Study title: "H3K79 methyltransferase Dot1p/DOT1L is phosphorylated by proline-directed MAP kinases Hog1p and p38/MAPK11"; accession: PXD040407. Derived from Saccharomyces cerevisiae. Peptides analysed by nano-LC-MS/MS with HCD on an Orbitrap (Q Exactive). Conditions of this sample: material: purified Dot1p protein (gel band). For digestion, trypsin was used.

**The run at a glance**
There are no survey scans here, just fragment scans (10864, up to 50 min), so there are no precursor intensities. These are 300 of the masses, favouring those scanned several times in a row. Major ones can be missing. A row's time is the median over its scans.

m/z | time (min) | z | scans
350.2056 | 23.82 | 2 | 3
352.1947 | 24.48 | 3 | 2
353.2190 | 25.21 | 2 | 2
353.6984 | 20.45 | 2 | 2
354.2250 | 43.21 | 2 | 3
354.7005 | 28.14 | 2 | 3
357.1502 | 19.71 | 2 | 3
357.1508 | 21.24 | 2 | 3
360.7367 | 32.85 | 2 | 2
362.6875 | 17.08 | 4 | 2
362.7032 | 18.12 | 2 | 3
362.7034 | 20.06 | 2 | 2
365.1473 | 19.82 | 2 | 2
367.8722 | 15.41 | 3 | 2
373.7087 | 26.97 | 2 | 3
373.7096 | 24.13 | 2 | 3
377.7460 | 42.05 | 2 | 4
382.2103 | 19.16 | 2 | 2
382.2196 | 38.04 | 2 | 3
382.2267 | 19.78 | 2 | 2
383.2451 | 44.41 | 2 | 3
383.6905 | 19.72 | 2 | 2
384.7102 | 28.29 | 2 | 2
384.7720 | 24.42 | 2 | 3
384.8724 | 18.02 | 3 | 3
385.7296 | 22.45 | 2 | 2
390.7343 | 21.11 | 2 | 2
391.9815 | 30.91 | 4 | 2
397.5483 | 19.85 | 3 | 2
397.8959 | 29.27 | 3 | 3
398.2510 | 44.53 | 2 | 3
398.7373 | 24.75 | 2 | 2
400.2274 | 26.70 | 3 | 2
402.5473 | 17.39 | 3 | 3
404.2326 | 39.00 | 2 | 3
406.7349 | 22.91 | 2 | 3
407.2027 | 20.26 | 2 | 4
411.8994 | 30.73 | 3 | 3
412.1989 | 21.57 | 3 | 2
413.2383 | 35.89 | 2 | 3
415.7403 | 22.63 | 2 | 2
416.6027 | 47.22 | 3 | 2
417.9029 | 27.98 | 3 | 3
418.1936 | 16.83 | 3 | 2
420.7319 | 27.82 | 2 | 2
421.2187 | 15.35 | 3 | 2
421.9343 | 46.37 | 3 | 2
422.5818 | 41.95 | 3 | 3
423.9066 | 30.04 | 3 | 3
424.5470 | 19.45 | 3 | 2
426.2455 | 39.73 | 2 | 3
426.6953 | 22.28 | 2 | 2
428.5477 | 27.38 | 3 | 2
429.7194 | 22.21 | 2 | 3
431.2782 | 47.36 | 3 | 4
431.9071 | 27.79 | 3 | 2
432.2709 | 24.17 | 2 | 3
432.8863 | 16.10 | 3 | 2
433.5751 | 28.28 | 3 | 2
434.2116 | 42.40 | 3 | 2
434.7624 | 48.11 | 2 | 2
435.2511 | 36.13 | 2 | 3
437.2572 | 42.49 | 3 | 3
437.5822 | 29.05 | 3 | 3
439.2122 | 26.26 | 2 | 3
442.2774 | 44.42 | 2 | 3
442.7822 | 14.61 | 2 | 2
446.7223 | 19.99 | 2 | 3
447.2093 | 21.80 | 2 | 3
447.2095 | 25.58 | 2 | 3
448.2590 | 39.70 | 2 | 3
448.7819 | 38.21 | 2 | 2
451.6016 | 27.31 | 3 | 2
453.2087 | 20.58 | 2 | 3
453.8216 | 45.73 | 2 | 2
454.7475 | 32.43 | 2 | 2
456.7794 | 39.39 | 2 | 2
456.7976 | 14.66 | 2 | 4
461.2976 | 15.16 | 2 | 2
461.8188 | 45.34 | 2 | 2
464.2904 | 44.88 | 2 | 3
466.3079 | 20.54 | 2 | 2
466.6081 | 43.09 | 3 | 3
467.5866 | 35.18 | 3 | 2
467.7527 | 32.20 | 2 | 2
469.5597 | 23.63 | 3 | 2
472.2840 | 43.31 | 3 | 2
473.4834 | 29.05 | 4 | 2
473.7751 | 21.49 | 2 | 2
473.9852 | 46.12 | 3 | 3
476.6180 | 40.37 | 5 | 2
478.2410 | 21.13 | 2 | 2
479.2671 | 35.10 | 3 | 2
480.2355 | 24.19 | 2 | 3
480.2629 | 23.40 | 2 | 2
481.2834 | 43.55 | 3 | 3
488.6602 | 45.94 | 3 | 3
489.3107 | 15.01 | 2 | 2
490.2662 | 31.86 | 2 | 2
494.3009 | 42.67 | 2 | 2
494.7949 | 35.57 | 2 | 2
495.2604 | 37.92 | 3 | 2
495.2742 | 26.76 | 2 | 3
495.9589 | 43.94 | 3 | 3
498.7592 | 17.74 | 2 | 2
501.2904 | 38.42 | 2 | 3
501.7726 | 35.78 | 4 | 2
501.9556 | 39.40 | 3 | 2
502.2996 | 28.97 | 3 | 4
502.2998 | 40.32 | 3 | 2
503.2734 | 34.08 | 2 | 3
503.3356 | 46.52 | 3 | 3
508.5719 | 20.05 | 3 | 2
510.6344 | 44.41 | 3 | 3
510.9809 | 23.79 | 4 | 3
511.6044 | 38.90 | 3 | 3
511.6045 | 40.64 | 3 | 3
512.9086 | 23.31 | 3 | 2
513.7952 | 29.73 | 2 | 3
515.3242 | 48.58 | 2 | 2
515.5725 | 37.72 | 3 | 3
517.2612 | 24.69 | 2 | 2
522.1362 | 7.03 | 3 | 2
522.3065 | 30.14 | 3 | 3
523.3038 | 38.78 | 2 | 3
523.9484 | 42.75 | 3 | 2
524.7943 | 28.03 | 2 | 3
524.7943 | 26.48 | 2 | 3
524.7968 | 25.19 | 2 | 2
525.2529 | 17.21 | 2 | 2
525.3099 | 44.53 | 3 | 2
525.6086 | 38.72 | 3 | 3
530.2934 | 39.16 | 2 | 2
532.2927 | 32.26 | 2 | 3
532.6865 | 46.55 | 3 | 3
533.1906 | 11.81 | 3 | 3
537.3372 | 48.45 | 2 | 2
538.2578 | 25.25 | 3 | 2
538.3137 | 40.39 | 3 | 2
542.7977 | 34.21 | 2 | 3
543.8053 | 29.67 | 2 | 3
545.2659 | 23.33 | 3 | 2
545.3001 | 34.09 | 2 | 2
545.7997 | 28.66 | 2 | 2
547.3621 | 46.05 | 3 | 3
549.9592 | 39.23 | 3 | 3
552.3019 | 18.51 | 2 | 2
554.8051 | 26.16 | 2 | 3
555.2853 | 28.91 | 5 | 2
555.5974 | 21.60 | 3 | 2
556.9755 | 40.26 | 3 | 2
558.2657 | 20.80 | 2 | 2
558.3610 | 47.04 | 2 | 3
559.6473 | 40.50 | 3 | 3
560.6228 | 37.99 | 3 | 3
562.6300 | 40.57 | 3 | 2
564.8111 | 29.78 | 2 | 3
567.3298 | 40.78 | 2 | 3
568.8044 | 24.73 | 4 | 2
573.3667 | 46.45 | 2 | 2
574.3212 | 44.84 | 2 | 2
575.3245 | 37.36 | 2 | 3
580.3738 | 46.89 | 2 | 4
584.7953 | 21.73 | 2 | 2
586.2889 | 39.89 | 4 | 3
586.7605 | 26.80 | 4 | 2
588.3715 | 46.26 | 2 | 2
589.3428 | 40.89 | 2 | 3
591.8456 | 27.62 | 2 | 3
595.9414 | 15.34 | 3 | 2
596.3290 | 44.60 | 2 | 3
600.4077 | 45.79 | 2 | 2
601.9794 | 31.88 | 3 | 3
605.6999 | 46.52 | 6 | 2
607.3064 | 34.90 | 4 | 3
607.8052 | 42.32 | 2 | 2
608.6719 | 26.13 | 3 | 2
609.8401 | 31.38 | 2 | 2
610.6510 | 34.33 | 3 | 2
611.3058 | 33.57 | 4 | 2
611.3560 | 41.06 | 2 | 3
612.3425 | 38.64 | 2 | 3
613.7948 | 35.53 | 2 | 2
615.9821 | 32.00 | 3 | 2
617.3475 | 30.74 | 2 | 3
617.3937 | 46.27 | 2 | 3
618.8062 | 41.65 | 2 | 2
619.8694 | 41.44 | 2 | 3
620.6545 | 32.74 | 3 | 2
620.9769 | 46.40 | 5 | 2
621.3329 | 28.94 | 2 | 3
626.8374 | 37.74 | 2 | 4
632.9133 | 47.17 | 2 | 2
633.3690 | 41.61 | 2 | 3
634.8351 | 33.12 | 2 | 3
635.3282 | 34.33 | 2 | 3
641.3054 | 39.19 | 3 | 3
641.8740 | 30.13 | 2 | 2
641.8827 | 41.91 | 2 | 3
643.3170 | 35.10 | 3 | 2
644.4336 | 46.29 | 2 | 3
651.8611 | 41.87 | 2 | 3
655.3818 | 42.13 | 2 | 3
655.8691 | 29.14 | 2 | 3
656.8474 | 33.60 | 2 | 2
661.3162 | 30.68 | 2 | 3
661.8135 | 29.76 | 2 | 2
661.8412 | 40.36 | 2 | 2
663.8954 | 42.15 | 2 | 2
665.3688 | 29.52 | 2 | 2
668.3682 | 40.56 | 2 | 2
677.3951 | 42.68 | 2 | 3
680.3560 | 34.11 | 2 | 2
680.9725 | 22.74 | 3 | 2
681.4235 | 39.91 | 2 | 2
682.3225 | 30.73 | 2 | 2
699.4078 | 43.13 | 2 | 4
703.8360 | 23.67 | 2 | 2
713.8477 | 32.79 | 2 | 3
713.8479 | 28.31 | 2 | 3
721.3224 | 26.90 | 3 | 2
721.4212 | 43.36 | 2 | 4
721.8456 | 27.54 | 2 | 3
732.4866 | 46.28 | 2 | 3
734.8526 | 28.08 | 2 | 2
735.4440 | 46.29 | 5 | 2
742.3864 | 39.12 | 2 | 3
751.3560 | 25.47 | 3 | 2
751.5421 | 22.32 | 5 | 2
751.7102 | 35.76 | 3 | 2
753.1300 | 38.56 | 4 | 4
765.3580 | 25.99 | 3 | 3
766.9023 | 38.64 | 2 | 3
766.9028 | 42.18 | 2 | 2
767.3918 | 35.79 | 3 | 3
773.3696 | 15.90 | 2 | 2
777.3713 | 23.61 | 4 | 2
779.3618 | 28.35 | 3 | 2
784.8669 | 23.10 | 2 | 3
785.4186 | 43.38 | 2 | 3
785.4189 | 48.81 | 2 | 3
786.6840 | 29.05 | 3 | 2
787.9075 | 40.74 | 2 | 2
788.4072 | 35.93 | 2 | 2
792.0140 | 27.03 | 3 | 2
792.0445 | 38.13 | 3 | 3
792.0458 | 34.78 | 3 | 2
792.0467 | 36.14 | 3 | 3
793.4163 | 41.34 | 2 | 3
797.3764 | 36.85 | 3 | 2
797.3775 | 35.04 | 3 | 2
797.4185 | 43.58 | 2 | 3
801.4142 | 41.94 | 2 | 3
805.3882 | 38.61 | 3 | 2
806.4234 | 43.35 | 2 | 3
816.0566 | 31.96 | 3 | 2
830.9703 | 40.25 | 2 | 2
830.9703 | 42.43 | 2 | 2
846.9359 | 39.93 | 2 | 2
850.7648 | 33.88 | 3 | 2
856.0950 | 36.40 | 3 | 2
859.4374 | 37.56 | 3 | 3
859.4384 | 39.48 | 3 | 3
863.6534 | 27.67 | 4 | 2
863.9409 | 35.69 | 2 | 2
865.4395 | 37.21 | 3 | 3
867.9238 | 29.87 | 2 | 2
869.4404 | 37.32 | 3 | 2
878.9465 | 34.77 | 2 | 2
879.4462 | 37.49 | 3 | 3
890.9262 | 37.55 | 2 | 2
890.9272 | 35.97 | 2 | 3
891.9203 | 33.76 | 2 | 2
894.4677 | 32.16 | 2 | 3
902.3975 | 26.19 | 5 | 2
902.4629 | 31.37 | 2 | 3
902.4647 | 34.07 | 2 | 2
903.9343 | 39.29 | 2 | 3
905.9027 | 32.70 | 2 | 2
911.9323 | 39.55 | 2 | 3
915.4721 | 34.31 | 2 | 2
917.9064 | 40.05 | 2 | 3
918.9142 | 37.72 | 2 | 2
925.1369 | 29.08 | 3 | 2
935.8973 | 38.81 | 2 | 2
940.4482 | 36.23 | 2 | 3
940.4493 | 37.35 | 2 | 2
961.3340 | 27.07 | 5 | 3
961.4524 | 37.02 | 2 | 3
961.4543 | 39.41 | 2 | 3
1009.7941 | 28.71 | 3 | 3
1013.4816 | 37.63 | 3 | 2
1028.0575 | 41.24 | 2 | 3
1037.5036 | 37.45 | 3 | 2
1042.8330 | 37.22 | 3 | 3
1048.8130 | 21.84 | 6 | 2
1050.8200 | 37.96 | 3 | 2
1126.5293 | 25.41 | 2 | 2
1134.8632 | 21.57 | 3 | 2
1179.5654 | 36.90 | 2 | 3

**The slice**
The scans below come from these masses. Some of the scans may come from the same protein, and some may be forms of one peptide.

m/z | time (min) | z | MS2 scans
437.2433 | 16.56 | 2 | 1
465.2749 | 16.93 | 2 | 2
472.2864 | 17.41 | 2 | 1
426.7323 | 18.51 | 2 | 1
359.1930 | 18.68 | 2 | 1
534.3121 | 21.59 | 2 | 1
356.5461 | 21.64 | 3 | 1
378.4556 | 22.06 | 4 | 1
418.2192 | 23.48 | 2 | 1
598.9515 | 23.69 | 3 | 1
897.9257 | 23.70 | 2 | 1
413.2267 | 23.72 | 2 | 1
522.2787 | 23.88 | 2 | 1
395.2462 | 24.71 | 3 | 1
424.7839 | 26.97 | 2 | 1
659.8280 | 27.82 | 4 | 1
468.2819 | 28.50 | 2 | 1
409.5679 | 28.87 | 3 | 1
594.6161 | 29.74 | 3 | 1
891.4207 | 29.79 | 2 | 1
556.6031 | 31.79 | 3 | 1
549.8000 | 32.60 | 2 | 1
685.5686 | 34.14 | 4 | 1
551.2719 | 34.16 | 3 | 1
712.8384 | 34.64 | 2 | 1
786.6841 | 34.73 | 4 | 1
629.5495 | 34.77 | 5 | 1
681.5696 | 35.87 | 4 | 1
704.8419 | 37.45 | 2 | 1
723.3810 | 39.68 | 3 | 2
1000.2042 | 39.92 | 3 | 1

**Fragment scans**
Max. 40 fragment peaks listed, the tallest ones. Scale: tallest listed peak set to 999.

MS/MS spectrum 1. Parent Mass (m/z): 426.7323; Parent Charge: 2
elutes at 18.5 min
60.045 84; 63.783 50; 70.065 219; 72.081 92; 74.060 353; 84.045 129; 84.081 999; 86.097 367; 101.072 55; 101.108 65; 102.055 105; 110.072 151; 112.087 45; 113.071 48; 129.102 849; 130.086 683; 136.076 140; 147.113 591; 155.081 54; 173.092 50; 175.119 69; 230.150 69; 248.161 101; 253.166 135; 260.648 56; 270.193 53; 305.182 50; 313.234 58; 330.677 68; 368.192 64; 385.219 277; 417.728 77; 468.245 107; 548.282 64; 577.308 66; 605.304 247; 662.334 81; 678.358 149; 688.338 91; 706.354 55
What each peak is: y_1 = 147.113, y_2 = 248.161, y_3 = 305.182, y_4 = 468.245, b_2 = 270.193, b_3 = 385.219, b_4 = 548.282, b_5 = 605.304, b_6 = 706.354, y_1-H2O = 129.102, y_1-NH3 = 130.086, y_2-H2O = 230.150, b_2-NH3 = 253.166, b_3-NH3 = 368.192, b_6-H2O = 688.338, a_5 = 577.308, a_6 = 678.358, p-H2O^2 = 417.728, immonium T = 74.060, immonium K-NH3 = 84.081, immonium L/I = 86.097, immonium K = 101.108, immonium R-NH3 = 112.087, immonium Y = 136.076
Call: LRDYGTK 99%

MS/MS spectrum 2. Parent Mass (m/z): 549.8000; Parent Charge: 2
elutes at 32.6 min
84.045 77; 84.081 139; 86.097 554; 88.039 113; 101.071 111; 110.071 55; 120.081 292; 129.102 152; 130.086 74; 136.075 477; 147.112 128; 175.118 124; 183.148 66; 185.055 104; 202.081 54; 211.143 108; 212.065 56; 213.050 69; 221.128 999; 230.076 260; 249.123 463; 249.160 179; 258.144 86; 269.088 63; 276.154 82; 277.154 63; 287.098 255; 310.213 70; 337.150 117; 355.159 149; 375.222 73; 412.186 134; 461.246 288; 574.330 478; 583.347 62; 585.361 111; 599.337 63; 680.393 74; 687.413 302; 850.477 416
What each peak is: y_1 = 175.118, y_4 = 461.246, y_5 = 574.330, y_6 = 687.413, y_7 = 850.477, b_2 = 249.123, b_3 = 412.186, a_2 = 221.128, internal YI-CO = 249.160, internal YI = 277.154, immonium Q-NH3 = 84.045, immonium L/I = 86.097, immonium Q = 101.071, immonium F = 120.081, immonium Y = 136.075
Call: TFYIIGQTR 99%

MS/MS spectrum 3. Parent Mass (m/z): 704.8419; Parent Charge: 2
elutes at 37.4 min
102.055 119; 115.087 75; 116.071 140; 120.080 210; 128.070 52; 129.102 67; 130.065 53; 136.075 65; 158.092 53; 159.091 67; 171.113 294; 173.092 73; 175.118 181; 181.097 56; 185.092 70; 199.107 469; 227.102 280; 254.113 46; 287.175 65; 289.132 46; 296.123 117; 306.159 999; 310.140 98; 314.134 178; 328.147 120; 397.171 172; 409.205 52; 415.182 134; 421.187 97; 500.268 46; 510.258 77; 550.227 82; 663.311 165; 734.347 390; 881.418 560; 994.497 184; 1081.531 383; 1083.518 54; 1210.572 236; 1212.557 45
What each peak is: y_1 = 175.118, y_2 = 306.159, y_3 = 421.187, y_4 = 550.227, y_5 = 663.311, y_6 = 734.347, y_7 = 881.418, y_8 = 994.497, y_9 = 1081.531, y_10 = 1210.572, b_2 = 199.107, b_3 = 328.147, b_4 = 415.182, y_1-NH3 = 158.092, y_2-NH3 = 289.132, b_2-H2O = 181.097, b_3-H2O = 310.140, b_4-H2O = 397.171, b_5-H2O = 510.258, a_2 = 171.113, internal PE = 227.102, internal PES-H2O = 296.123, internal PES = 314.134, immonium E = 102.055, immonium F = 120.080
Call: TPESLFALEDMR 99%

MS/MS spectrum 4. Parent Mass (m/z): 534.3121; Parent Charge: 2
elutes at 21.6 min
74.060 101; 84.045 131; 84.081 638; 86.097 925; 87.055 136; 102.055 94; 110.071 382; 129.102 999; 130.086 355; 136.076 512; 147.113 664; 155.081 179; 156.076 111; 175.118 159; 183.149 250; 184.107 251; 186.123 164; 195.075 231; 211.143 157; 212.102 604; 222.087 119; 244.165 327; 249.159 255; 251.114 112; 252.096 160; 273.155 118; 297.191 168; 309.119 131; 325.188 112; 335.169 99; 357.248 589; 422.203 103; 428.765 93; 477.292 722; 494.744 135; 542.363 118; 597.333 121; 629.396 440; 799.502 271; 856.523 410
What each peak is: y_1 = 147.113, y_3 = 357.248, y_5 = 542.363, y_6 = 629.396, y_8 = 799.502, y_9 = 856.523, y_9^2 = 428.765, y_10^2 = 477.292, b_2 = 212.102, y_1-H2O = 129.102, y_1-NH3 = 130.086, b_2-NH3 = 195.075, b_3-H2O = 251.114, b_3-NH3 = 252.096, b_4-NH3 = 309.119, b_5-NH3 = 422.203, a_1 = 87.055, a_2 = 184.107, internal PG = 155.081, internal PI-CO = 183.149, internal GK = 186.123, internal PI = 211.143, internal SGK = 273.155, internal PGGL = 325.188, immonium K-NH3 = 84.081, immonium L/I = 86.097
Call: NPGGLSGKPIK 99%

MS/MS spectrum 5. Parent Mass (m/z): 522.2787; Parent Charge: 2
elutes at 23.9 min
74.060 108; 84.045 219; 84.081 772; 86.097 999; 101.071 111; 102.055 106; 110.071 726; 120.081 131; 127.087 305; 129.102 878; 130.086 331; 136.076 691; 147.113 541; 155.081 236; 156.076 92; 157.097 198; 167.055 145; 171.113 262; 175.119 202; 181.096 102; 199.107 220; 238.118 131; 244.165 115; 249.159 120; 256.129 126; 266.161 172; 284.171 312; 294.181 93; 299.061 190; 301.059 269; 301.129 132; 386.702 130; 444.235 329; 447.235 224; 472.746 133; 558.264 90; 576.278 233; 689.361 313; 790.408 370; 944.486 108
What each peak is: y_1 = 147.113, y_2 = 284.171, y_3 = 447.235, y_4 = 576.278, y_5 = 689.361, y_6 = 790.408, y_7^2 = 444.235, y_8 = 944.486, y_8^2 = 472.746, b_2 = 157.097, y_1-NH3 = 130.086, y_2-H2O = 266.161, y_4-H2O = 558.264, y_6-H2O^2 = 386.702, a_2 = 129.102, internal GP-CO = 127.087, internal GP = 155.081, internal PT-CO = 171.113, internal PT-H2O = 181.096, internal PT = 199.107, internal GPT-H2O = 238.118, internal GPT = 256.129, internal YH = 301.129, immonium T = 74.060, immonium E-H2O = 84.045, immonium K-NH3 = 84.081, immonium L/I = 86.097, immonium E = 102.055, immonium H = 110.071, immonium Y = 136.076
Call: VGPTIEYHK 99%

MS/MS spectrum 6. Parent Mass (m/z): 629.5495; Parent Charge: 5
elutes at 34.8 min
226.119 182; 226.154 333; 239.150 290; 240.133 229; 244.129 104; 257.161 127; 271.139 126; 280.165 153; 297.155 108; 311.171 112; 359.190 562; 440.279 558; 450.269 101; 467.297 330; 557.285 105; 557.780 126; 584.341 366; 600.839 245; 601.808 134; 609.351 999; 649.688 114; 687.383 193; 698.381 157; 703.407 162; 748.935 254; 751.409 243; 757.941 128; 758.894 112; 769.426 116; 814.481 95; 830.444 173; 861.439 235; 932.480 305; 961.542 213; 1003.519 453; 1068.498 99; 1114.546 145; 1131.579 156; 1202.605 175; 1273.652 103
What each peak is: y_3 = 359.190, y_5 = 584.341, y_6 = 698.381, y_7 = 861.439, y_8 = 932.480, y_9 = 1003.519, y_10 = 1131.579, y_11 = 1202.605, y_11^2 = 601.808, y_12 = 1273.652, y_15^2 = 758.894, b_2 = 257.161, b_4 = 467.297, b_11^2 = 609.351, b_14^2 = 757.941, b_15^2 = 814.481, b_28^3 = 961.542, y_2-H2O = 244.129, y_10-NH3 = 1114.546, y_10-H2O^2 = 557.285, y_10-NH3^2 = 557.780, b_2-H2O = 239.150, b_2-NH3 = 240.133, b_4-NH3 = 450.269, b_11-NH3^2 = 600.839, b_14-H2O^2 = 748.935, internal QP = 226.119, internal KP = 226.154, internal AAQ = 271.139, internal PVN = 311.171
Call: KQPLPSQKPVNPLSLAATAAQAAYNPKPDK 99%

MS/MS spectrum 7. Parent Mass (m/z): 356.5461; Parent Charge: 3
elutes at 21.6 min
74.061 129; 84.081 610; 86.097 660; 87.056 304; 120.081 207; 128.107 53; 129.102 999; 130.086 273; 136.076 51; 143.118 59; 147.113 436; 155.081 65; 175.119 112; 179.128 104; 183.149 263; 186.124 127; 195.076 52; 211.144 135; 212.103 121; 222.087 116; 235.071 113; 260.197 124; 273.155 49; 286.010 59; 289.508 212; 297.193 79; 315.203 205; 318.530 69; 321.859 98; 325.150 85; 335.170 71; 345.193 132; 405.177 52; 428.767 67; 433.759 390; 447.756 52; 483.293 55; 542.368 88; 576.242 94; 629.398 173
The same neutral mass as scan 4, at another charge and at about the same time. Shared peaks include scan 4's b_2, y_1, y_5, y_6 and y_9^2.
What each peak is: y_1 = 147.113, y_1^2 = 74.061, y_2 = 260.197, y_3^2 = 179.128, y_5 = 542.368, y_6 = 629.398, y_6^2 = 315.203, y_9^2 = 428.767, y_10^3 = 318.530, b_2 = 212.103, y_1-H2O = 129.102, y_1-NH3 = 130.086, b_2-NH3 = 195.076, a_1 = 87.056, internal SGK = 273.155, immonium K-NH3 = 84.081, immonium L/I = 86.097
Call: NPGGLSGKPIK 99%

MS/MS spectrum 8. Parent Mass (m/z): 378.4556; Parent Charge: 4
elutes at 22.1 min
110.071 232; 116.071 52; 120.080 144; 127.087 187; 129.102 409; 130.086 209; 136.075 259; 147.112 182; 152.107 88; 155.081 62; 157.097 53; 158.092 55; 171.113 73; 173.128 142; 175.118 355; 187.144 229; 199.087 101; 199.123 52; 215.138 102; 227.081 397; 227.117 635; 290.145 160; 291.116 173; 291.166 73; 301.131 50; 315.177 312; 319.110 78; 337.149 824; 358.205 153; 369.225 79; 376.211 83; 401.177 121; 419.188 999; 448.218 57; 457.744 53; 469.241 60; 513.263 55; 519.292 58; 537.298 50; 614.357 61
What each peak is: y_1 = 147.112, y_3 = 358.205, y_5 = 614.357, y_6^2 = 376.211, y_7^2 = 457.744, b_2 = 157.097, y_1-NH3 = 130.086, y_4-NH3 = 469.241, y_8-H2O^2 = 513.263, a_2 = 129.102, immonium H = 110.071, immonium Y = 136.075
Call: VGPTIEYHKQPNK 99%

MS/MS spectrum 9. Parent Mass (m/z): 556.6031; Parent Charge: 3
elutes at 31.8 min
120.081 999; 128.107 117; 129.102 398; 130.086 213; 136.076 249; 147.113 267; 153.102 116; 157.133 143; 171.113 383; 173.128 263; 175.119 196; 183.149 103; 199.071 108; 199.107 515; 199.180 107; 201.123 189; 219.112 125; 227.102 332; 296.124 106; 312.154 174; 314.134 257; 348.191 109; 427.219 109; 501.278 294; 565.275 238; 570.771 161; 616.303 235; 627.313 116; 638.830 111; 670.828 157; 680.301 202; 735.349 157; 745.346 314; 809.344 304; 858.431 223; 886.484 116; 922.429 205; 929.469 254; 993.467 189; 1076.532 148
Relative to scan 3, the neutral mass is about 259.12 Da heavier. The peaks in common include scan 3's b_2. Shifted by that mass: scan 3's y_2 to 565.275 (y_4 here), y_3 to 680.301 (y_5 here), y_4 to 809.344 (y_6 here), y_5 to 922.429 (y_7 here), y_6 to 993.467 (y_8 here).
What each peak is: y_1 = 147.113, y_4 = 565.275, y_5 = 680.301, y_6 = 809.344, y_7 = 922.429, y_8 = 993.467, y_9^2 = 570.771, y_10^2 = 627.313, y_11^2 = 670.828, y_12^2 = 735.349, b_2 = 199.107, y_1-H2O = 129.102, y_1-NH3 = 130.086, y_4-CH4SO = 501.278, y_5-CH4SO = 616.303, y_6-CH4SO = 745.346, y_7-CH4SO = 858.431, y_8-CH4SO = 929.469, y_9-CH4SO = 1076.532, y_11-CH4SO^2 = 638.830, a_2 = 171.113, internal SL-CO = 173.128, internal SL = 201.123, internal FA = 219.112, internal PE = 227.102, internal PES-H2O = 296.124, internal PES = 314.134, internal SLF = 348.191, internal PESL = 427.219, immonium F = 120.081
Call: TPESLFALEDM(ox)RDK 99%

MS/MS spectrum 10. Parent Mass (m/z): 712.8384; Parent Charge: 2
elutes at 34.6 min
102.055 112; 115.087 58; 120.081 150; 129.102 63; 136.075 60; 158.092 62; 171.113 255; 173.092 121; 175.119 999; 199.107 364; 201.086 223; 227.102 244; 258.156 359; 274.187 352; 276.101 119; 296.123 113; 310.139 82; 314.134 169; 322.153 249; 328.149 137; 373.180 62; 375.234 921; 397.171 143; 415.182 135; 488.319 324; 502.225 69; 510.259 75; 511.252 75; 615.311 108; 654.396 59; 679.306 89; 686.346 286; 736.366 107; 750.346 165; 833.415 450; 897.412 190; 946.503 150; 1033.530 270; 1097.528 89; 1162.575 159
Relative to scan 3, this peptide measures about 15.99 Da heavier. The peaks in common include that scan's b_2, b_3, b_4 and y_1. Shifted by that mass: scan 3's y_2 to 322.153, y_5 to 679.306, y_6 to 750.346, y_7 to 897.412, y_9 to 1097.528.
What each peak is: y_1 = 175.119, y_2 = 322.153, y_5 = 679.306, y_6 = 750.346, y_7 = 897.412, y_9 = 1097.528, b_2 = 199.107, b_3 = 328.149, b_4 = 415.182, y_1-NH3 = 158.092, y_2-CH4SO = 258.156, y_3-CH4SO = 373.180, y_4-CH4SO = 502.225, y_5-CH4SO = 615.311, y_6-CH4SO = 686.346, y_7-CH4SO = 833.415, y_8-CH4SO = 946.503, y_9-CH4SO = 1033.530, y_10-CH4SO = 1162.575, b_3-H2O = 310.139, b_4-H2O = 397.171, b_5-H2O = 510.259, a_2 = 171.113, internal PES-H2O = 296.123, internal PES = 314.134, immonium E = 102.055, immonium F = 120.081
Call: TPESLFALEDM(ox)R 99%

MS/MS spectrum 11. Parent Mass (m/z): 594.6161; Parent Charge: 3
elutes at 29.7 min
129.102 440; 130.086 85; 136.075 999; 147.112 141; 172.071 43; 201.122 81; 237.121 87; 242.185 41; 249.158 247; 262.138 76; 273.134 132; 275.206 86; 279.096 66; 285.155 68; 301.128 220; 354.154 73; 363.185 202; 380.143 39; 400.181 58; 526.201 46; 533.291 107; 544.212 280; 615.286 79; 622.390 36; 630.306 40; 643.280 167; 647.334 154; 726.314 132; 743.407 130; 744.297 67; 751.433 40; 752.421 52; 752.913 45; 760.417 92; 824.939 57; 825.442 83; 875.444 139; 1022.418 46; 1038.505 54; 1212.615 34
What each peak is: y_1 = 147.112, y_2 = 262.138, y_3 = 363.185, y_5 = 533.291, y_6 = 647.334, y_7 = 760.417, y_8 = 875.444, y_9 = 1038.505, b_2 = 301.128, b_5 = 544.212, b_6 = 643.280, b_9 = 1022.418, y_1-H2O = 129.102, y_1-NH3 = 130.086, y_6-NH3 = 630.306, b_3-H2O = 354.154, b_5-H2O = 526.201, b_7-H2O = 726.314, a_2 = 273.134, a_6 = 615.286, internal NG = 172.071, internal VT = 201.122, internal YD = 279.096, internal ING = 285.155, internal TYD = 380.143, internal DING = 400.181, immonium Y = 136.075
Call: HYAGDVTYDINGITDK 99%

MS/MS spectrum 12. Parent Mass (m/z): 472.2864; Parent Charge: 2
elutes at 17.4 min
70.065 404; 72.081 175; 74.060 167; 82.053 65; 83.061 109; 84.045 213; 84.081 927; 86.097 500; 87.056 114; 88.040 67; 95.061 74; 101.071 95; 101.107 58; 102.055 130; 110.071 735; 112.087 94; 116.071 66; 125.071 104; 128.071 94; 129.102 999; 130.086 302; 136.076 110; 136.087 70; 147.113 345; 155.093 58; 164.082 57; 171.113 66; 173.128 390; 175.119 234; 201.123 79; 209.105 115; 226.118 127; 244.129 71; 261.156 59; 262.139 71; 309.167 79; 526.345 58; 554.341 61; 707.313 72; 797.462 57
What each peak is: y_1 = 147.113, y_2 = 262.139, b_5 = 554.341, b_7 = 797.462, y_1-H2O = 129.102, y_1-NH3 = 130.086, y_2-H2O = 244.129, a_5 = 526.345, immonium V = 72.081, immonium Q-NH3 = 84.045, immonium K-NH3 = 84.081, immonium L/I = 86.097, immonium D = 88.040, immonium Q = 101.071, immonium K = 101.107, immonium R-NH3 = 112.087
Call: RQVGIKDK 70%

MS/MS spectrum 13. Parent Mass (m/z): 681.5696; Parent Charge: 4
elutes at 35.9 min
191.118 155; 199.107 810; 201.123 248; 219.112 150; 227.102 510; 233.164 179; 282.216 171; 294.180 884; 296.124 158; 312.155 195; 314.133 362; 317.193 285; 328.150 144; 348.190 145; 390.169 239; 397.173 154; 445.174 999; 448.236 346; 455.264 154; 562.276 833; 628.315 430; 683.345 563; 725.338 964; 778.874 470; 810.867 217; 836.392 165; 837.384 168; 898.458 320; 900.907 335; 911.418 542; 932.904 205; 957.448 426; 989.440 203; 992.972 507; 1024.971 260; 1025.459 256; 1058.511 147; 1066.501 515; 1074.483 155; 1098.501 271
What each peak is: y_3 = 317.193, y_4 = 448.236, y_5 = 562.276, y_6 = 725.338, y_7 = 911.418, y_8 = 1074.483, y_12^2 = 810.867, y_14^2 = 932.904, y_15^2 = 989.440, y_16^2 = 1024.971, y_17^2 = 1098.501, b_2 = 199.107, b_3 = 328.150, y_12-CH4SO^2 = 778.874, y_14-CH4SO^2 = 900.907, y_15-CH4SO^2 = 957.448, y_16-CH4SO^2 = 992.972, y_17-CH4SO^2 = 1066.501, b_4-H2O = 397.173, internal PES-H2O = 296.124, internal PES = 314.133, internal SLF = 348.190
Call: TPESLFALEDM(ox)RDKYWYNMAAR 99%

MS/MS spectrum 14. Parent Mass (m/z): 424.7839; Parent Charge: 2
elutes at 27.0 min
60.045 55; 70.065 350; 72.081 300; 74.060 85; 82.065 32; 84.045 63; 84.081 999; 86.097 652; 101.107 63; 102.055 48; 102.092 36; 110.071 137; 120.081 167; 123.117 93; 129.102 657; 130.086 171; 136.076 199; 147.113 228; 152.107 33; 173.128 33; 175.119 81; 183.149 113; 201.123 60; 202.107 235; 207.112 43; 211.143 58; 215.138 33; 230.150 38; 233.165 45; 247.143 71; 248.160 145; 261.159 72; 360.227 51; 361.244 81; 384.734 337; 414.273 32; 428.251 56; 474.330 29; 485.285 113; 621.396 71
What each peak is: y_1 = 147.113, y_2 = 248.160, y_3 = 361.244, y_4 = 474.330, y_5 = 621.396, y_1-H2O = 129.102, y_1-NH3 = 130.086, y_2-H2O = 230.150, b_2-NH3 = 211.143, a_1 = 101.107, internal VFI = 360.227, immonium V = 72.081, immonium T = 74.060, immonium K-NH3 = 84.081, immonium L/I = 86.097, immonium F = 120.081
Call: KVFILTK 99%

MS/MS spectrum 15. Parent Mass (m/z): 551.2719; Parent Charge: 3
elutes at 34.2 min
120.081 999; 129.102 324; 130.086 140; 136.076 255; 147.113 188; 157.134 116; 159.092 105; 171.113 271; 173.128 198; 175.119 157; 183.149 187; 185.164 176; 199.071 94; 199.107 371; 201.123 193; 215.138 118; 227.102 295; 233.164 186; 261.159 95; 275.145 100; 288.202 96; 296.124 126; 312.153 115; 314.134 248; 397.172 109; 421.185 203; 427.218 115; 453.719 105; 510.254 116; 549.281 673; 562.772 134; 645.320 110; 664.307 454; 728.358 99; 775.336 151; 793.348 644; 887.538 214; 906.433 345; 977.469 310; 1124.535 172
Against scan 9, the neutral mass is about 15.99 Da lighter. Recurring here: that scan's b_2 and y_1. Moved by the same mass: scan 9's y_4 to 549.281, y_5 to 664.307, y_6 to 793.348, y_7 to 906.433, y_8 to 977.469.
What each peak is: y_1 = 147.113, y_4 = 549.281, y_4^2 = 275.145, y_5 = 664.307, y_6 = 793.348, y_7 = 906.433, y_7^2 = 453.719, y_8 = 977.469, y_9 = 1124.535, y_9^2 = 562.772, b_2 = 199.107, y_1-H2O = 129.102, y_1-NH3 = 130.086, y_6-H2O = 775.336, b_5-H2O = 510.254, b_7-H2O = 728.358, a_2 = 171.113, internal SL-CO = 173.128, internal SL = 201.123, internal PE = 227.102, internal LF-CO = 233.164, internal LF = 261.159, internal PES-H2O = 296.124, internal PES = 314.134, internal PESL = 427.218, internal PESLFA = 645.320, immonium F = 120.081
Call: TPESLFALEDMRDK 99%

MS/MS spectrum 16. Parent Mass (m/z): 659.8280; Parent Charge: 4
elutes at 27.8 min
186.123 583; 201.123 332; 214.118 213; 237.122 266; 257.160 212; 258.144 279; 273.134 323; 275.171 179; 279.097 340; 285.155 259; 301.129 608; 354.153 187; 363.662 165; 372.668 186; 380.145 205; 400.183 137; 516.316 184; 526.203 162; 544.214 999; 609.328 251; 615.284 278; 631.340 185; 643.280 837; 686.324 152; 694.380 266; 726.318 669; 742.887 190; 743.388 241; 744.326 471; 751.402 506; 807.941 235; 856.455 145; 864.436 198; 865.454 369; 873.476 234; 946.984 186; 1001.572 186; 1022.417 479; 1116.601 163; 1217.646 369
Compared with scan 11, the neutral mass is about 854.46 Da heavier. The peaks in common include scan 11's b_2, b_5, b_6 and b_9. Moved by the same mass: that scan's y_1 to 1001.572 (y_8 here), y_2 to 1116.601 (y_9 here), y_3 to 1217.646 (y_10 here).
What each peak is: y_2 = 275.171, y_4 = 516.316, y_5 = 631.340, y_7 = 873.476, y_8 = 1001.572, y_9 = 1116.601, y_10 = 1217.646, y_10^2 = 609.328, y_12^2 = 694.380, y_13^2 = 751.402, y_14^2 = 807.941, y_15^2 = 865.454, y_16^2 = 946.984, b_2 = 301.129, b_5 = 544.214, b_6 = 643.280, b_7 = 744.326, b_7^2 = 372.668, b_9 = 1022.417, y_2-H2O = 257.160, y_2-NH3 = 258.144, y_7-NH3 = 856.455, y_13-NH3^2 = 742.887, b_3-H2O = 354.153, b_5-H2O = 526.203, b_7-H2O = 726.318, b_7-H2O^2 = 363.662, a_2 = 273.134, a_6 = 615.284, internal VT = 201.123, internal YD = 279.097, internal ING = 285.155, internal TYD = 380.145, internal DING = 400.183, y_13-NH3^2 iso1 = 743.388
Call: HYAGDVTYDINGITDKNKDQLQK 99%

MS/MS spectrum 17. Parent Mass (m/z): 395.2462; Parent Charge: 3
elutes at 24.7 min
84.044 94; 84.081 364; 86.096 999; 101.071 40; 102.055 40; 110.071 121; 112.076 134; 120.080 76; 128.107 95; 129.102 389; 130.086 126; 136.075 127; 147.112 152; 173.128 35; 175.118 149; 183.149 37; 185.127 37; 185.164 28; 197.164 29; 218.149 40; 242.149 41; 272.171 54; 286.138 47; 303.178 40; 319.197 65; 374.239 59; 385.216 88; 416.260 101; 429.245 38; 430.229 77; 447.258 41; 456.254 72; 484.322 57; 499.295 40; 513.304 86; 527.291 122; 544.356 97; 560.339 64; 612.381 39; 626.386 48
What each peak is: y_1 = 175.118, y_2 = 303.178, y_3 = 416.260, y_4 = 544.356, b_3 = 385.216, b_4 = 456.254, b_5 = 527.291, a_5 = 499.295, immonium Q-NH3 = 84.044, immonium K-NH3 = 84.081, immonium L/I = 86.096, immonium Q = 101.071
Call: RIDAAIKIQR 95%

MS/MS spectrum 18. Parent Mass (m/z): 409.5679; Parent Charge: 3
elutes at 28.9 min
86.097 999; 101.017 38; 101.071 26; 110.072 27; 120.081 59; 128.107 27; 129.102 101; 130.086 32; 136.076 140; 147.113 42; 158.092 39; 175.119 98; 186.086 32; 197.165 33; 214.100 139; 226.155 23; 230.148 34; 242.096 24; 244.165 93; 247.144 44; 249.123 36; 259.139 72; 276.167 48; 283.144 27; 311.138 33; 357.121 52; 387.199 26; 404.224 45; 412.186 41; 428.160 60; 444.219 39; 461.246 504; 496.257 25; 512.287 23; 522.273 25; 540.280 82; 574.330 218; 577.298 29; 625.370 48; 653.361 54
Compared with scan 2, the neutral mass is about 128.10 Da heavier. The peaks in common include that scan's y_1, y_4 and y_5. Moved by the same mass: that scan's b_3 to 540.280 (b_4 here).
What each peak is: y_1 = 175.119, y_2 = 276.167, y_3 = 404.224, y_4 = 461.246, y_5 = 574.330, b_2 = 230.148, b_4 = 540.280, b_5 = 653.361, y_1-NH3 = 158.092, y_2-NH3 = 259.139, y_3-NH3 = 387.199, y_4-NH3 = 444.219, b_4-H2O = 522.273, a_4 = 512.287, a_5 = 625.370, internal GQ = 186.086, internal TF = 249.123, internal FY-CO = 283.144, internal FY = 311.138, internal TFY = 412.186, immonium L/I = 86.097, immonium Q = 101.071, immonium F = 120.081, immonium Y = 136.076
Call: KTFYIIGQTR 99%

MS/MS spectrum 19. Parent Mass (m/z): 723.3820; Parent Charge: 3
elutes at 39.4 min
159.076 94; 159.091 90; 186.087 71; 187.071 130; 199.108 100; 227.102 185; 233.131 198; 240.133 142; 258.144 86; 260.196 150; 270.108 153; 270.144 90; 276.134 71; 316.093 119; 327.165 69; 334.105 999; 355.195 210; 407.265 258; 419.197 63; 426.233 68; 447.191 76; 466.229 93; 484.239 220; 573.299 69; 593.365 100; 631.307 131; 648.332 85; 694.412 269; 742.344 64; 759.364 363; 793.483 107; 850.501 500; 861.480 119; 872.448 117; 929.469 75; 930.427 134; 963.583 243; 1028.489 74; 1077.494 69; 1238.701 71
What each peak is: y_2 = 260.196, y_3 = 407.265, y_5 = 593.365, y_6 = 694.412, y_7 = 793.483, y_8 = 850.501, y_9 = 963.583, y_11 = 1238.701, y_15^2 = 861.480, b_2 = 187.071, b_3 = 334.105, b_4 = 447.191, b_8 = 930.427, b_9 = 1077.494, b_3-CH4SO = 270.108, b_3-H2O = 316.093, a_2 = 159.076, a_4 = 419.197, internal PE-CO = 199.108, internal PE = 227.102, internal EK-H2O = 240.133, internal EK = 258.144, internal FQ = 276.134, internal PEK = 355.195, internal PEKE = 484.239, internal PEKEF = 631.307, internal PEKEFQ = 759.364
Call: DAM(ox)IPEKEFQLGVTSVFIK 99%

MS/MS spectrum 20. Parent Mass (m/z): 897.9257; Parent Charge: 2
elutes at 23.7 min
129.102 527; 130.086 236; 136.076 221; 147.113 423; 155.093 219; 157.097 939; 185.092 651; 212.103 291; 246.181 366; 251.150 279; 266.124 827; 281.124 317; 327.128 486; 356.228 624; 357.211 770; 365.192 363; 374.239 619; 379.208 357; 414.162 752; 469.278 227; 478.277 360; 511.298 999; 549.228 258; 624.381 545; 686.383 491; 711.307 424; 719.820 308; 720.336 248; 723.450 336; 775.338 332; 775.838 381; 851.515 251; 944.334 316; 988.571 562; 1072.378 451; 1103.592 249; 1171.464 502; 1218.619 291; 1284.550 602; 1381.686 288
What each peak is: y_1 = 147.113, y_2 = 246.181, y_3 = 374.239, y_4 = 511.298, y_5 = 624.381, y_6 = 723.450, y_7 = 851.515, y_8 = 988.571, y_9 = 1103.592, y_10 = 1218.619, y_11 = 1381.686, b_2 = 185.092, b_4 = 414.162, b_8 = 944.334, b_10 = 1171.464, b_11 = 1284.550, b_12^2 = 711.307, b_13^2 = 775.338, y_1-H2O = 129.102, y_1-NH3 = 130.086, y_3-H2O = 356.228, y_3-NH3 = 357.211, b_3-H2O = 281.124, a_2 = 157.097, internal PN = 212.103, internal LH = 251.150, internal HQ = 266.124, internal PND = 327.128, internal HQV = 365.192, internal LHQ = 379.208, internal HQVL = 478.277, immonium Y = 136.076, b_13^2 iso1 = 775.838
Call: SPNDYDDHQVLHQVK 99%

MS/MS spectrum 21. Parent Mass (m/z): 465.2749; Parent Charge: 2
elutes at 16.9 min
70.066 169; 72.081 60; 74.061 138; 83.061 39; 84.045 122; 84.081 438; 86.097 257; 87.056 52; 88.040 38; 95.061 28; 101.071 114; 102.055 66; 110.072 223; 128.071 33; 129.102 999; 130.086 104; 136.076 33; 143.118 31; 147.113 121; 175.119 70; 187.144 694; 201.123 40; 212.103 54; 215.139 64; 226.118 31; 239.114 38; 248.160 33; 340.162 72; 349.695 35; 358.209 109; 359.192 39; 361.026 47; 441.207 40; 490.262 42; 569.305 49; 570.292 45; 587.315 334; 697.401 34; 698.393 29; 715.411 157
What each peak is: y_1 = 147.113, y_2 = 248.160, y_4 = 490.262, y_5 = 587.315, y_6 = 715.411, y_6^2 = 358.209, b_2 = 215.139, y_1-H2O = 129.102, y_1-NH3 = 130.086, y_3-NH3 = 359.192, y_5-H2O = 569.305, y_5-NH3 = 570.292, y_6-H2O = 697.401, y_6-NH3^2 = 349.695, a_1 = 74.061, a_2 = 187.144, internal PN = 212.103, internal PNQ = 340.162, internal PNQT = 441.207, immonium P = 70.066, immonium Q-NH3 = 84.045, immonium K-NH3 = 84.081, immonium L/I = 86.097, immonium N = 87.056, immonium Q = 101.071
Call: TIKPNQTK 99%

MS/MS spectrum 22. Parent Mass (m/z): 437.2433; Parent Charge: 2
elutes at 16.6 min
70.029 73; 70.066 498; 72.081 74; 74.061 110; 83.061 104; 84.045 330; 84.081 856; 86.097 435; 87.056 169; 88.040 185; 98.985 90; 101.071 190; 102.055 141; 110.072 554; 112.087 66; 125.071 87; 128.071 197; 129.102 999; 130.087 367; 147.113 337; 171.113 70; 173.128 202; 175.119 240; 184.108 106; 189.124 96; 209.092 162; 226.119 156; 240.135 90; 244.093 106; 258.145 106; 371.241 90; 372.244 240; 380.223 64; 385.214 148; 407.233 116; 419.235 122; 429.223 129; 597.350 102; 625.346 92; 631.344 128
What each peak is: y_1 = 147.113, y_5 = 631.344, y_6^2 = 380.223, y_1-H2O = 129.102, y_1-NH3 = 130.087, y_2-NH3 = 258.145, b_2-NH3 = 226.119, a_1 = 87.056, immonium Q-NH3 = 84.045, immonium K-NH3 = 84.081, immonium L/I = 86.097, immonium D = 88.040, immonium Q = 101.071
Call: NKDQLQK 95%

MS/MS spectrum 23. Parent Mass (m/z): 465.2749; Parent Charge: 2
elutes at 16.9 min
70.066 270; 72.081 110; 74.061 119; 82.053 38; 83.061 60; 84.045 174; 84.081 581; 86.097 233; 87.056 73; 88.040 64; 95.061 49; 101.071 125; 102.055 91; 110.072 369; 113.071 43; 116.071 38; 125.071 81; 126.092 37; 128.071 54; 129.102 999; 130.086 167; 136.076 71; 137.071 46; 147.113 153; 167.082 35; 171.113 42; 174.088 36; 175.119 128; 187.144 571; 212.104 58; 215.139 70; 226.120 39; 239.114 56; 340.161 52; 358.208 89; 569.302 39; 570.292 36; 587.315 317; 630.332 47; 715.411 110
Same precursor as scan 21 and at about the same time. Recurring here: that scan's b_2, y_1, y_5, y_6 and y_6^2.
What each peak is: y_1 = 147.113, y_5 = 587.315, y_6 = 715.411, y_6^2 = 358.208, b_2 = 215.139, y_1-H2O = 129.102, y_1-NH3 = 130.086, y_5-H2O = 569.302, y_5-NH3 = 570.292, a_1 = 74.061, a_2 = 187.144, internal PNQ = 340.161, immonium P = 70.066, immonium Q-NH3 = 84.045, immonium K-NH3 = 84.081, immonium L/I = 86.097, immonium N = 87.056, immonium Q = 101.071
Call: TIKPNQTK 90%

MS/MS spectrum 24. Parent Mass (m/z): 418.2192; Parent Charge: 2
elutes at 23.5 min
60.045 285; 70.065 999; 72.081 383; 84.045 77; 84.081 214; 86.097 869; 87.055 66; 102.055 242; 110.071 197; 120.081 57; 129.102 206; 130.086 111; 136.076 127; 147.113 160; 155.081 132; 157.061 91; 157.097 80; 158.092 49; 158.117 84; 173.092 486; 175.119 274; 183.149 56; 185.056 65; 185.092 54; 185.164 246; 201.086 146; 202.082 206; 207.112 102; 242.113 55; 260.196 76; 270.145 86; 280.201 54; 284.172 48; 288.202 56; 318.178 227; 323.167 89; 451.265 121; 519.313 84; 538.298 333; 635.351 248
What each peak is: y_1 = 175.119, y_2 = 288.202, y_3 = 451.265, y_4 = 538.298, y_5 = 635.351, y_5^2 = 318.178, b_2 = 201.086, y_1-NH3 = 158.092, a_2 = 173.092, a_3 = 270.145, internal PS-CO = 157.097, internal PS = 185.092, immonium S = 60.045, immonium P = 70.065, immonium E-H2O = 84.045, immonium L/I = 86.097, immonium E = 102.055, immonium Y = 136.076
Call: AEPSYIR 99%

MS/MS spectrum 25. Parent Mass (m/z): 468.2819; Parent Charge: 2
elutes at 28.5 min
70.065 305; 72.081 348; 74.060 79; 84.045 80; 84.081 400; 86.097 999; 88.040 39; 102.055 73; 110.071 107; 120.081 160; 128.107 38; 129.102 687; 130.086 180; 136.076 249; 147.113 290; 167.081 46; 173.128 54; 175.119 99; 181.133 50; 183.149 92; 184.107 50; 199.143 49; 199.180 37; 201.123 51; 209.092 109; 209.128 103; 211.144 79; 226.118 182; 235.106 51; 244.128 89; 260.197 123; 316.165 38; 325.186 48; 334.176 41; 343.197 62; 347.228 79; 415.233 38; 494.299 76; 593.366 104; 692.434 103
What each peak is: y_1 = 147.113, y_2 = 260.197, y_3 = 347.228, y_4 = 494.299, y_5 = 593.366, y_6 = 692.434, b_2 = 244.128, b_3 = 343.197, y_1-H2O = 129.102, y_1-NH3 = 130.086, b_2-H2O = 226.118, b_3-H2O = 325.186, a_1 = 88.040, internal SI-CO = 173.128, internal VV = 199.143, internal SI = 201.123, internal FS = 235.106, internal VFS-H2O = 316.165, internal VFS = 334.176, immonium V = 72.081, immonium K-NH3 = 84.081, immonium L/I = 86.097, immonium F = 120.081
Call: DKVVFSIK 99%

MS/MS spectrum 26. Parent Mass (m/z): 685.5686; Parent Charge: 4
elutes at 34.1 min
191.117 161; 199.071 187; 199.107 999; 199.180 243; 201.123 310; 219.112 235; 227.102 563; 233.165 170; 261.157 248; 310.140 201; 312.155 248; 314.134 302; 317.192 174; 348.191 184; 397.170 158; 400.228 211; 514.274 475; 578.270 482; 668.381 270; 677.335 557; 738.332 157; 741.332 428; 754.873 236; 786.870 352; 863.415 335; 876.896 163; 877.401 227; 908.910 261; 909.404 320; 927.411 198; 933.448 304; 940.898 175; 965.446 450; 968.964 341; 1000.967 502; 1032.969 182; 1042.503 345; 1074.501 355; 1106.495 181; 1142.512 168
Compared with scan 13, this peptide measures about 16.00 Da heavier. Recurring here: scan 13's b_2 and y_3. Moved by the same mass, divided by the ion's charge: scan 13's y_5 to 578.270, y_6 to 741.332, y_7 to 927.411, y_14^2 to 940.898, y_16^2 to 1032.969.
What each peak is: y_3 = 317.192, y_5 = 578.270, y_6 = 741.332, y_7 = 927.411, y_14^2 = 940.898, y_16^2 = 1032.969, y_17^2 = 1106.495, b_2 = 199.107, y_4-CH4SO = 400.228, y_5-CH4SO = 514.274, y_6-CH4SO = 677.335, y_7-CH4SO = 863.415, y_14-CH4SO^2 = 908.910, y_16-CH4SO^2 = 1000.967, y_17-CH4SO^2 = 1074.501, b_3-H2O = 310.140, b_4-H2O = 397.170, internal PES = 314.134, internal SLF = 348.191, y_14-CH4SO^2 iso1 = 909.404
Call: TPESLFALEDM(ox)RDKYWYNM(ox)AAR 90%

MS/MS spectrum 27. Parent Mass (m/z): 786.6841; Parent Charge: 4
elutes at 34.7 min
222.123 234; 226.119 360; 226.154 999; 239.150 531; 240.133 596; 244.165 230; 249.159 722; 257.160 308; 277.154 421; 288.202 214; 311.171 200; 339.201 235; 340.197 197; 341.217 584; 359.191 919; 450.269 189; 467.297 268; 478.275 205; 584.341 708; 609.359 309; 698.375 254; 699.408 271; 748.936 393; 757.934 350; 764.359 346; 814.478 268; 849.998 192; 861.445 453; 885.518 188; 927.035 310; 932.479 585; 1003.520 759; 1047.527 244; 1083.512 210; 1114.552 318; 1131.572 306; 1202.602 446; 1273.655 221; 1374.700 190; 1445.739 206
The same neutral mass as scan 6, at another charge and at about the same time. Shared peaks include scan 6's y_5, y_6, y_7, y_8, y_9, y_10, y_11 and y_12.
What each peak is: y_3 = 359.191, y_5 = 584.341, y_6 = 698.375, y_7 = 861.445, y_8 = 932.479, y_9 = 1003.520, y_10 = 1131.572, y_11 = 1202.602, y_12 = 1273.655, y_13 = 1374.700, y_14 = 1445.739, b_2 = 257.160, b_4 = 467.297, b_11^2 = 609.359, b_14^2 = 757.934, b_15^2 = 814.478, b_16^2 = 849.998, b_17^2 = 885.518, y_10-NH3 = 1114.552, b_2-H2O = 239.150, b_2-NH3 = 240.133, b_4-NH3 = 450.269, b_14-H2O^2 = 748.936, b_18-H2O^2 = 927.035, internal QP = 226.119, internal KP = 226.154, internal PVN = 311.171, internal QPL = 339.201, internal NPK = 340.197
Call: KQPLPSQKPVNPLSLAATAAQAAYNPKPDK 99%

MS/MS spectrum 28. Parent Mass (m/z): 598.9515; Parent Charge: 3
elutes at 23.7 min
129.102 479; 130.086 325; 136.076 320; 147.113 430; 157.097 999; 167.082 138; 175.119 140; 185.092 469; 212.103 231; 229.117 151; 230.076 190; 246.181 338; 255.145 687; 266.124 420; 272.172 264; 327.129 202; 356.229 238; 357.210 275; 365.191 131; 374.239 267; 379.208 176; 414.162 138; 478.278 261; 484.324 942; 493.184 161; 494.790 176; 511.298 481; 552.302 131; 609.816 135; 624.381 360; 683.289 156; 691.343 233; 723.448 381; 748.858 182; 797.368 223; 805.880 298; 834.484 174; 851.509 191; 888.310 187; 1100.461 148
Same neutral mass as scan 20, at another charge and at about the same time. The peaks in common include that scan's b_4, y_1, y_2, y_3, y_4, y_5, y_6 and y_7.
What each peak is: y_1 = 147.113, y_2 = 246.181, y_3 = 374.239, y_4 = 511.298, y_5 = 624.381, y_6 = 723.448, y_7 = 851.509, y_8^2 = 494.790, y_9^2 = 552.302, y_10^2 = 609.816, y_11^2 = 691.343, y_12^2 = 748.858, y_13^2 = 805.880, b_2 = 185.092, b_4 = 414.162, y_1-H2O = 129.102, y_1-NH3 = 130.086, y_3-H2O = 356.229, y_3-NH3 = 357.210, y_7-NH3 = 834.484, y_13-NH3^2 = 797.368, b_2-H2O = 167.082, a_2 = 157.097, internal PN = 212.103, internal ND = 230.076, internal HQ = 266.124, internal PND = 327.129, internal HQV = 365.191, internal LHQ = 379.208, internal HQVL = 478.278, immonium Y = 136.076
Call: SPNDYDDHQVLHQVK 99%

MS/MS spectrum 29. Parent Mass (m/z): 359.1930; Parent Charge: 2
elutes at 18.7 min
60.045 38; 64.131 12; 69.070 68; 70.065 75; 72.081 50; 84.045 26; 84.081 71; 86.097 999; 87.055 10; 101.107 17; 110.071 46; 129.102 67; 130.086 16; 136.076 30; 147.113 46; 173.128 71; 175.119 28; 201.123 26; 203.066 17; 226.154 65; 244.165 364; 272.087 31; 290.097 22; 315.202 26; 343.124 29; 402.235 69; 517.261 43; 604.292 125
What each peak is: y_1 = 147.113, y_2 = 244.165, y_3 = 315.202, y_4 = 402.235, y_5 = 517.261, y_6 = 604.292, b_2 = 201.123, y_1-H2O = 129.102, y_1-NH3 = 130.086, y_2-H2O = 226.154, a_2 = 173.128, internal SD = 203.066, internal SDS-H2O = 272.087, internal SDS = 290.097, immonium S = 60.045, immonium P = 70.065, immonium K-NH3 = 84.081, immonium L/I = 86.097, immonium K = 101.107
Call: ISDSAPK 99%

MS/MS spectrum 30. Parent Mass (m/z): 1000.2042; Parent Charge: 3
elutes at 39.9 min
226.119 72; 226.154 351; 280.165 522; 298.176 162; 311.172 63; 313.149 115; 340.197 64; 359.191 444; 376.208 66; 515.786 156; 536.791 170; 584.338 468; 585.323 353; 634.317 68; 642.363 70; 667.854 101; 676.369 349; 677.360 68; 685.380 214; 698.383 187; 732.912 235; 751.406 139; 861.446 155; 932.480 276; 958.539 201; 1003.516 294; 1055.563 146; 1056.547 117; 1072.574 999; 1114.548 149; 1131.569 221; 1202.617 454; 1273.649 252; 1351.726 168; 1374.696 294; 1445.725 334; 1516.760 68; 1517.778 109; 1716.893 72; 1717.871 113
Relative to scan 27, the neutral mass is about 145.12 Da lighter. Recurring here: scan 27's y_7, y_8, y_9, y_10, y_11, y_12, y_13 and y_14. Moved by the same mass, divided by the ion's charge: scan 27's b_11^2 to 536.791 (b_10^2 here), b_14^2 to 685.380 (b_13^2 here).
What each peak is: y_3 = 359.191, y_5 = 584.338, y_6 = 698.383, y_7 = 861.446, y_8 = 932.480, y_9 = 1003.516, y_10 = 1131.569, y_11 = 1202.617, y_12 = 1273.649, y_13 = 1374.696, y_14 = 1445.725, y_15 = 1516.760, y_17 = 1716.893, b_6 = 634.317, b_9 = 958.539, b_10 = 1072.574, b_10^2 = 536.791, b_11^2 = 585.323, b_13^2 = 685.380, y_10-NH3 = 1114.548, b_10-NH3 = 1055.563, b_13-H2O = 1351.726, b_13-H2O^2 = 676.369, b_14-H2O^2 = 732.912, internal KP = 226.154, internal LPS-H2O = 280.165, internal LPS = 298.176, internal PVN = 311.172, internal PSQ = 313.149, internal NPK = 340.197
Call: (pyro)-QPLPSQKPVNPLSLAATAAQAAYNPKPDK 99%

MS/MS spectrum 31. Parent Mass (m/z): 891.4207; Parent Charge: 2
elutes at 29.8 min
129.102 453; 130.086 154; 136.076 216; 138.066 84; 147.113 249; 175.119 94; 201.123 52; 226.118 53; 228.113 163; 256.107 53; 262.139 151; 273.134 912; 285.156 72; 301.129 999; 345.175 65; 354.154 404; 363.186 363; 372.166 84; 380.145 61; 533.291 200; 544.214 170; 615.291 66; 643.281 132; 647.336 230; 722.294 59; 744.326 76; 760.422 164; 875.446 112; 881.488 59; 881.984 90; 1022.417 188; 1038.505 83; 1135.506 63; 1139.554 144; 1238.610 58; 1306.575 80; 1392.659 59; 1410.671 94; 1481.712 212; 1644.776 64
Same neutral mass as scan 11, in a different charge state and at about the same time. The peaks in common include scan 11's y_1, y_2, y_3, y_5, y_6, y_7, y_8 and y_9.
What each peak is: y_1 = 147.113, y_2 = 262.139, y_3 = 363.186, y_5 = 533.291, y_6 = 647.336, y_7 = 760.422, y_8 = 875.446, y_9 = 1038.505, y_10 = 1139.554, y_11 = 1238.610, y_13 = 1410.671, y_14 = 1481.712, y_15 = 1644.776, b_2 = 301.129, b_3 = 372.166, b_5 = 544.214, b_6 = 643.281, b_7 = 744.326, b_9 = 1022.417, b_10 = 1135.506, b_12 = 1306.575, y_1-H2O = 129.102, y_1-NH3 = 130.086, y_3-H2O = 345.175, y_13-H2O = 1392.659, b_3-H2O = 354.154, a_2 = 273.134, a_6 = 615.291, internal VT = 201.123, internal ING = 285.156, internal TYD = 380.145, immonium Y = 136.076
Call: HYAGDVTYDINGITDK 99%

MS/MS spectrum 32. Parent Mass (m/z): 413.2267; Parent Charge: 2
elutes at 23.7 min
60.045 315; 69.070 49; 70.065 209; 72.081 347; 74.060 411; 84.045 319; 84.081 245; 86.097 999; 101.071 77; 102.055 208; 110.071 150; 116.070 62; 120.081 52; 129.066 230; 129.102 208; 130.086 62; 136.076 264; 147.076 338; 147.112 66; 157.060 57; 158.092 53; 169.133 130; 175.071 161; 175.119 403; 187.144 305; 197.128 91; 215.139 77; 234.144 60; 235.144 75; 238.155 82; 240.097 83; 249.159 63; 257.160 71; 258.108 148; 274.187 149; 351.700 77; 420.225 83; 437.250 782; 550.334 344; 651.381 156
What each peak is: y_1 = 175.119, y_2 = 274.187, y_3 = 437.250, y_4 = 550.334, y_5 = 651.381, b_2 = 175.071, y_1-NH3 = 158.092, y_2-NH3 = 257.160, y_3-NH3 = 420.225, b_2-H2O = 157.060, b_3-H2O = 258.108, a_1 = 60.045, a_2 = 147.076, internal TI-CO = 187.144, internal TI-H2O = 197.128, internal TI = 215.139, immonium V = 72.081, immonium T = 74.060, immonium L/I = 86.097, immonium Y = 136.076
Call: SSTIYVR 99%

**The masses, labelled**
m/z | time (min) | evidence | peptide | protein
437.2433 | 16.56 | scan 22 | NKDQLQK | MYO3 (or a close relative)
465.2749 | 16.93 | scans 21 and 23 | TIKPNQTK | MYO3
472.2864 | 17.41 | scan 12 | RQVGIKDK (uncertain) | MYO3, if the peptide is right
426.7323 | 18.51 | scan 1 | LRDYGTK | MYO3 (or a close relative)
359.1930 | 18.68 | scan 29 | ISDSAPK | MYO3
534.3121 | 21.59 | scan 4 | NPGGLSGKPIK | MYO3
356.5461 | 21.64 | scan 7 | NPGGLSGKPIK | MYO3
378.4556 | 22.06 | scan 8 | VGPTIEYHKQPNK | MYO3
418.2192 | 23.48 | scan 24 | AEPSYIR | MYO3
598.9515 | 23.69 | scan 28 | SPNDYDDHQVLHQVK | MYO3
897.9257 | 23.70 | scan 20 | SPNDYDDHQVLHQVK | MYO3
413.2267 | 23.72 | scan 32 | SSTIYVR | MYO3
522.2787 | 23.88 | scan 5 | VGPTIEYHK | MYO3
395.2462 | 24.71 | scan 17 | RIDAAIKIQR | MYO3
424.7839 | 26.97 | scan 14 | KVFILTK | MYO3
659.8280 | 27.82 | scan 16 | HYAGDVTYDINGITDKNKDQLQK | MYO3
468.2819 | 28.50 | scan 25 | DKVVFSIK | MYO3
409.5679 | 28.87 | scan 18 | KTFYIIGQTR | MYO3
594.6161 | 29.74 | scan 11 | HYAGDVTYDINGITDK | MYO3
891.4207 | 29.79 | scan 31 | HYAGDVTYDINGITDK | MYO3
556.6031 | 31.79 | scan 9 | TPESLFALEDM(ox)RDK | MYO3
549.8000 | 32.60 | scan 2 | TFYIIGQTR | MYO3
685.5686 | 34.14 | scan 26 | TPESLFALEDM(ox)RDKYWYNM(ox)AAR | MYO3
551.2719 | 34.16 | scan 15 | TPESLFALEDMRDK | MYO3
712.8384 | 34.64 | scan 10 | TPESLFALEDM(ox)R | MYO3
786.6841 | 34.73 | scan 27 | KQPLPSQKPVNPLSLAATAAQAAYNPKPDK | MYO3
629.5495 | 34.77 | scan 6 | KQPLPSQKPVNPLSLAATAAQAAYNPKPDK | MYO3
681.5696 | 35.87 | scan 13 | TPESLFALEDM(ox)RDKYWYNMAAR | MYO3
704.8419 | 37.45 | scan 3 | TPESLFALEDMR | MYO3
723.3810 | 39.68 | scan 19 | DAM(ox)IPEKEFQLGVTSVFIK | MYO3
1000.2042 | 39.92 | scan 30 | (pyro)-QPLPSQKPVNPLSLAATAAQAAYNPKPDK | MYO3

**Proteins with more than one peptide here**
- Scans 1, 2, 3, 4, 5, 6, 7, 8, 9, 10, 11, 13, 14, 15, 16, 17, 18, 19, 20, 21, 22, 23, 24, 25, 26, 27, 28, 29, 30, 31 and 32: 23 peptides of Myosin-3 (MYO3, P36006). These scans cover residues 525-547, 598-627, 684-724, 736-745, 759-765, 809-816, 833-849, 917-929, 937-943, 950-956, 971-981 and 1006-1035 of its 1272 residues. 2 of the peptides could also come from a close relative. Scan 12 may belong here too.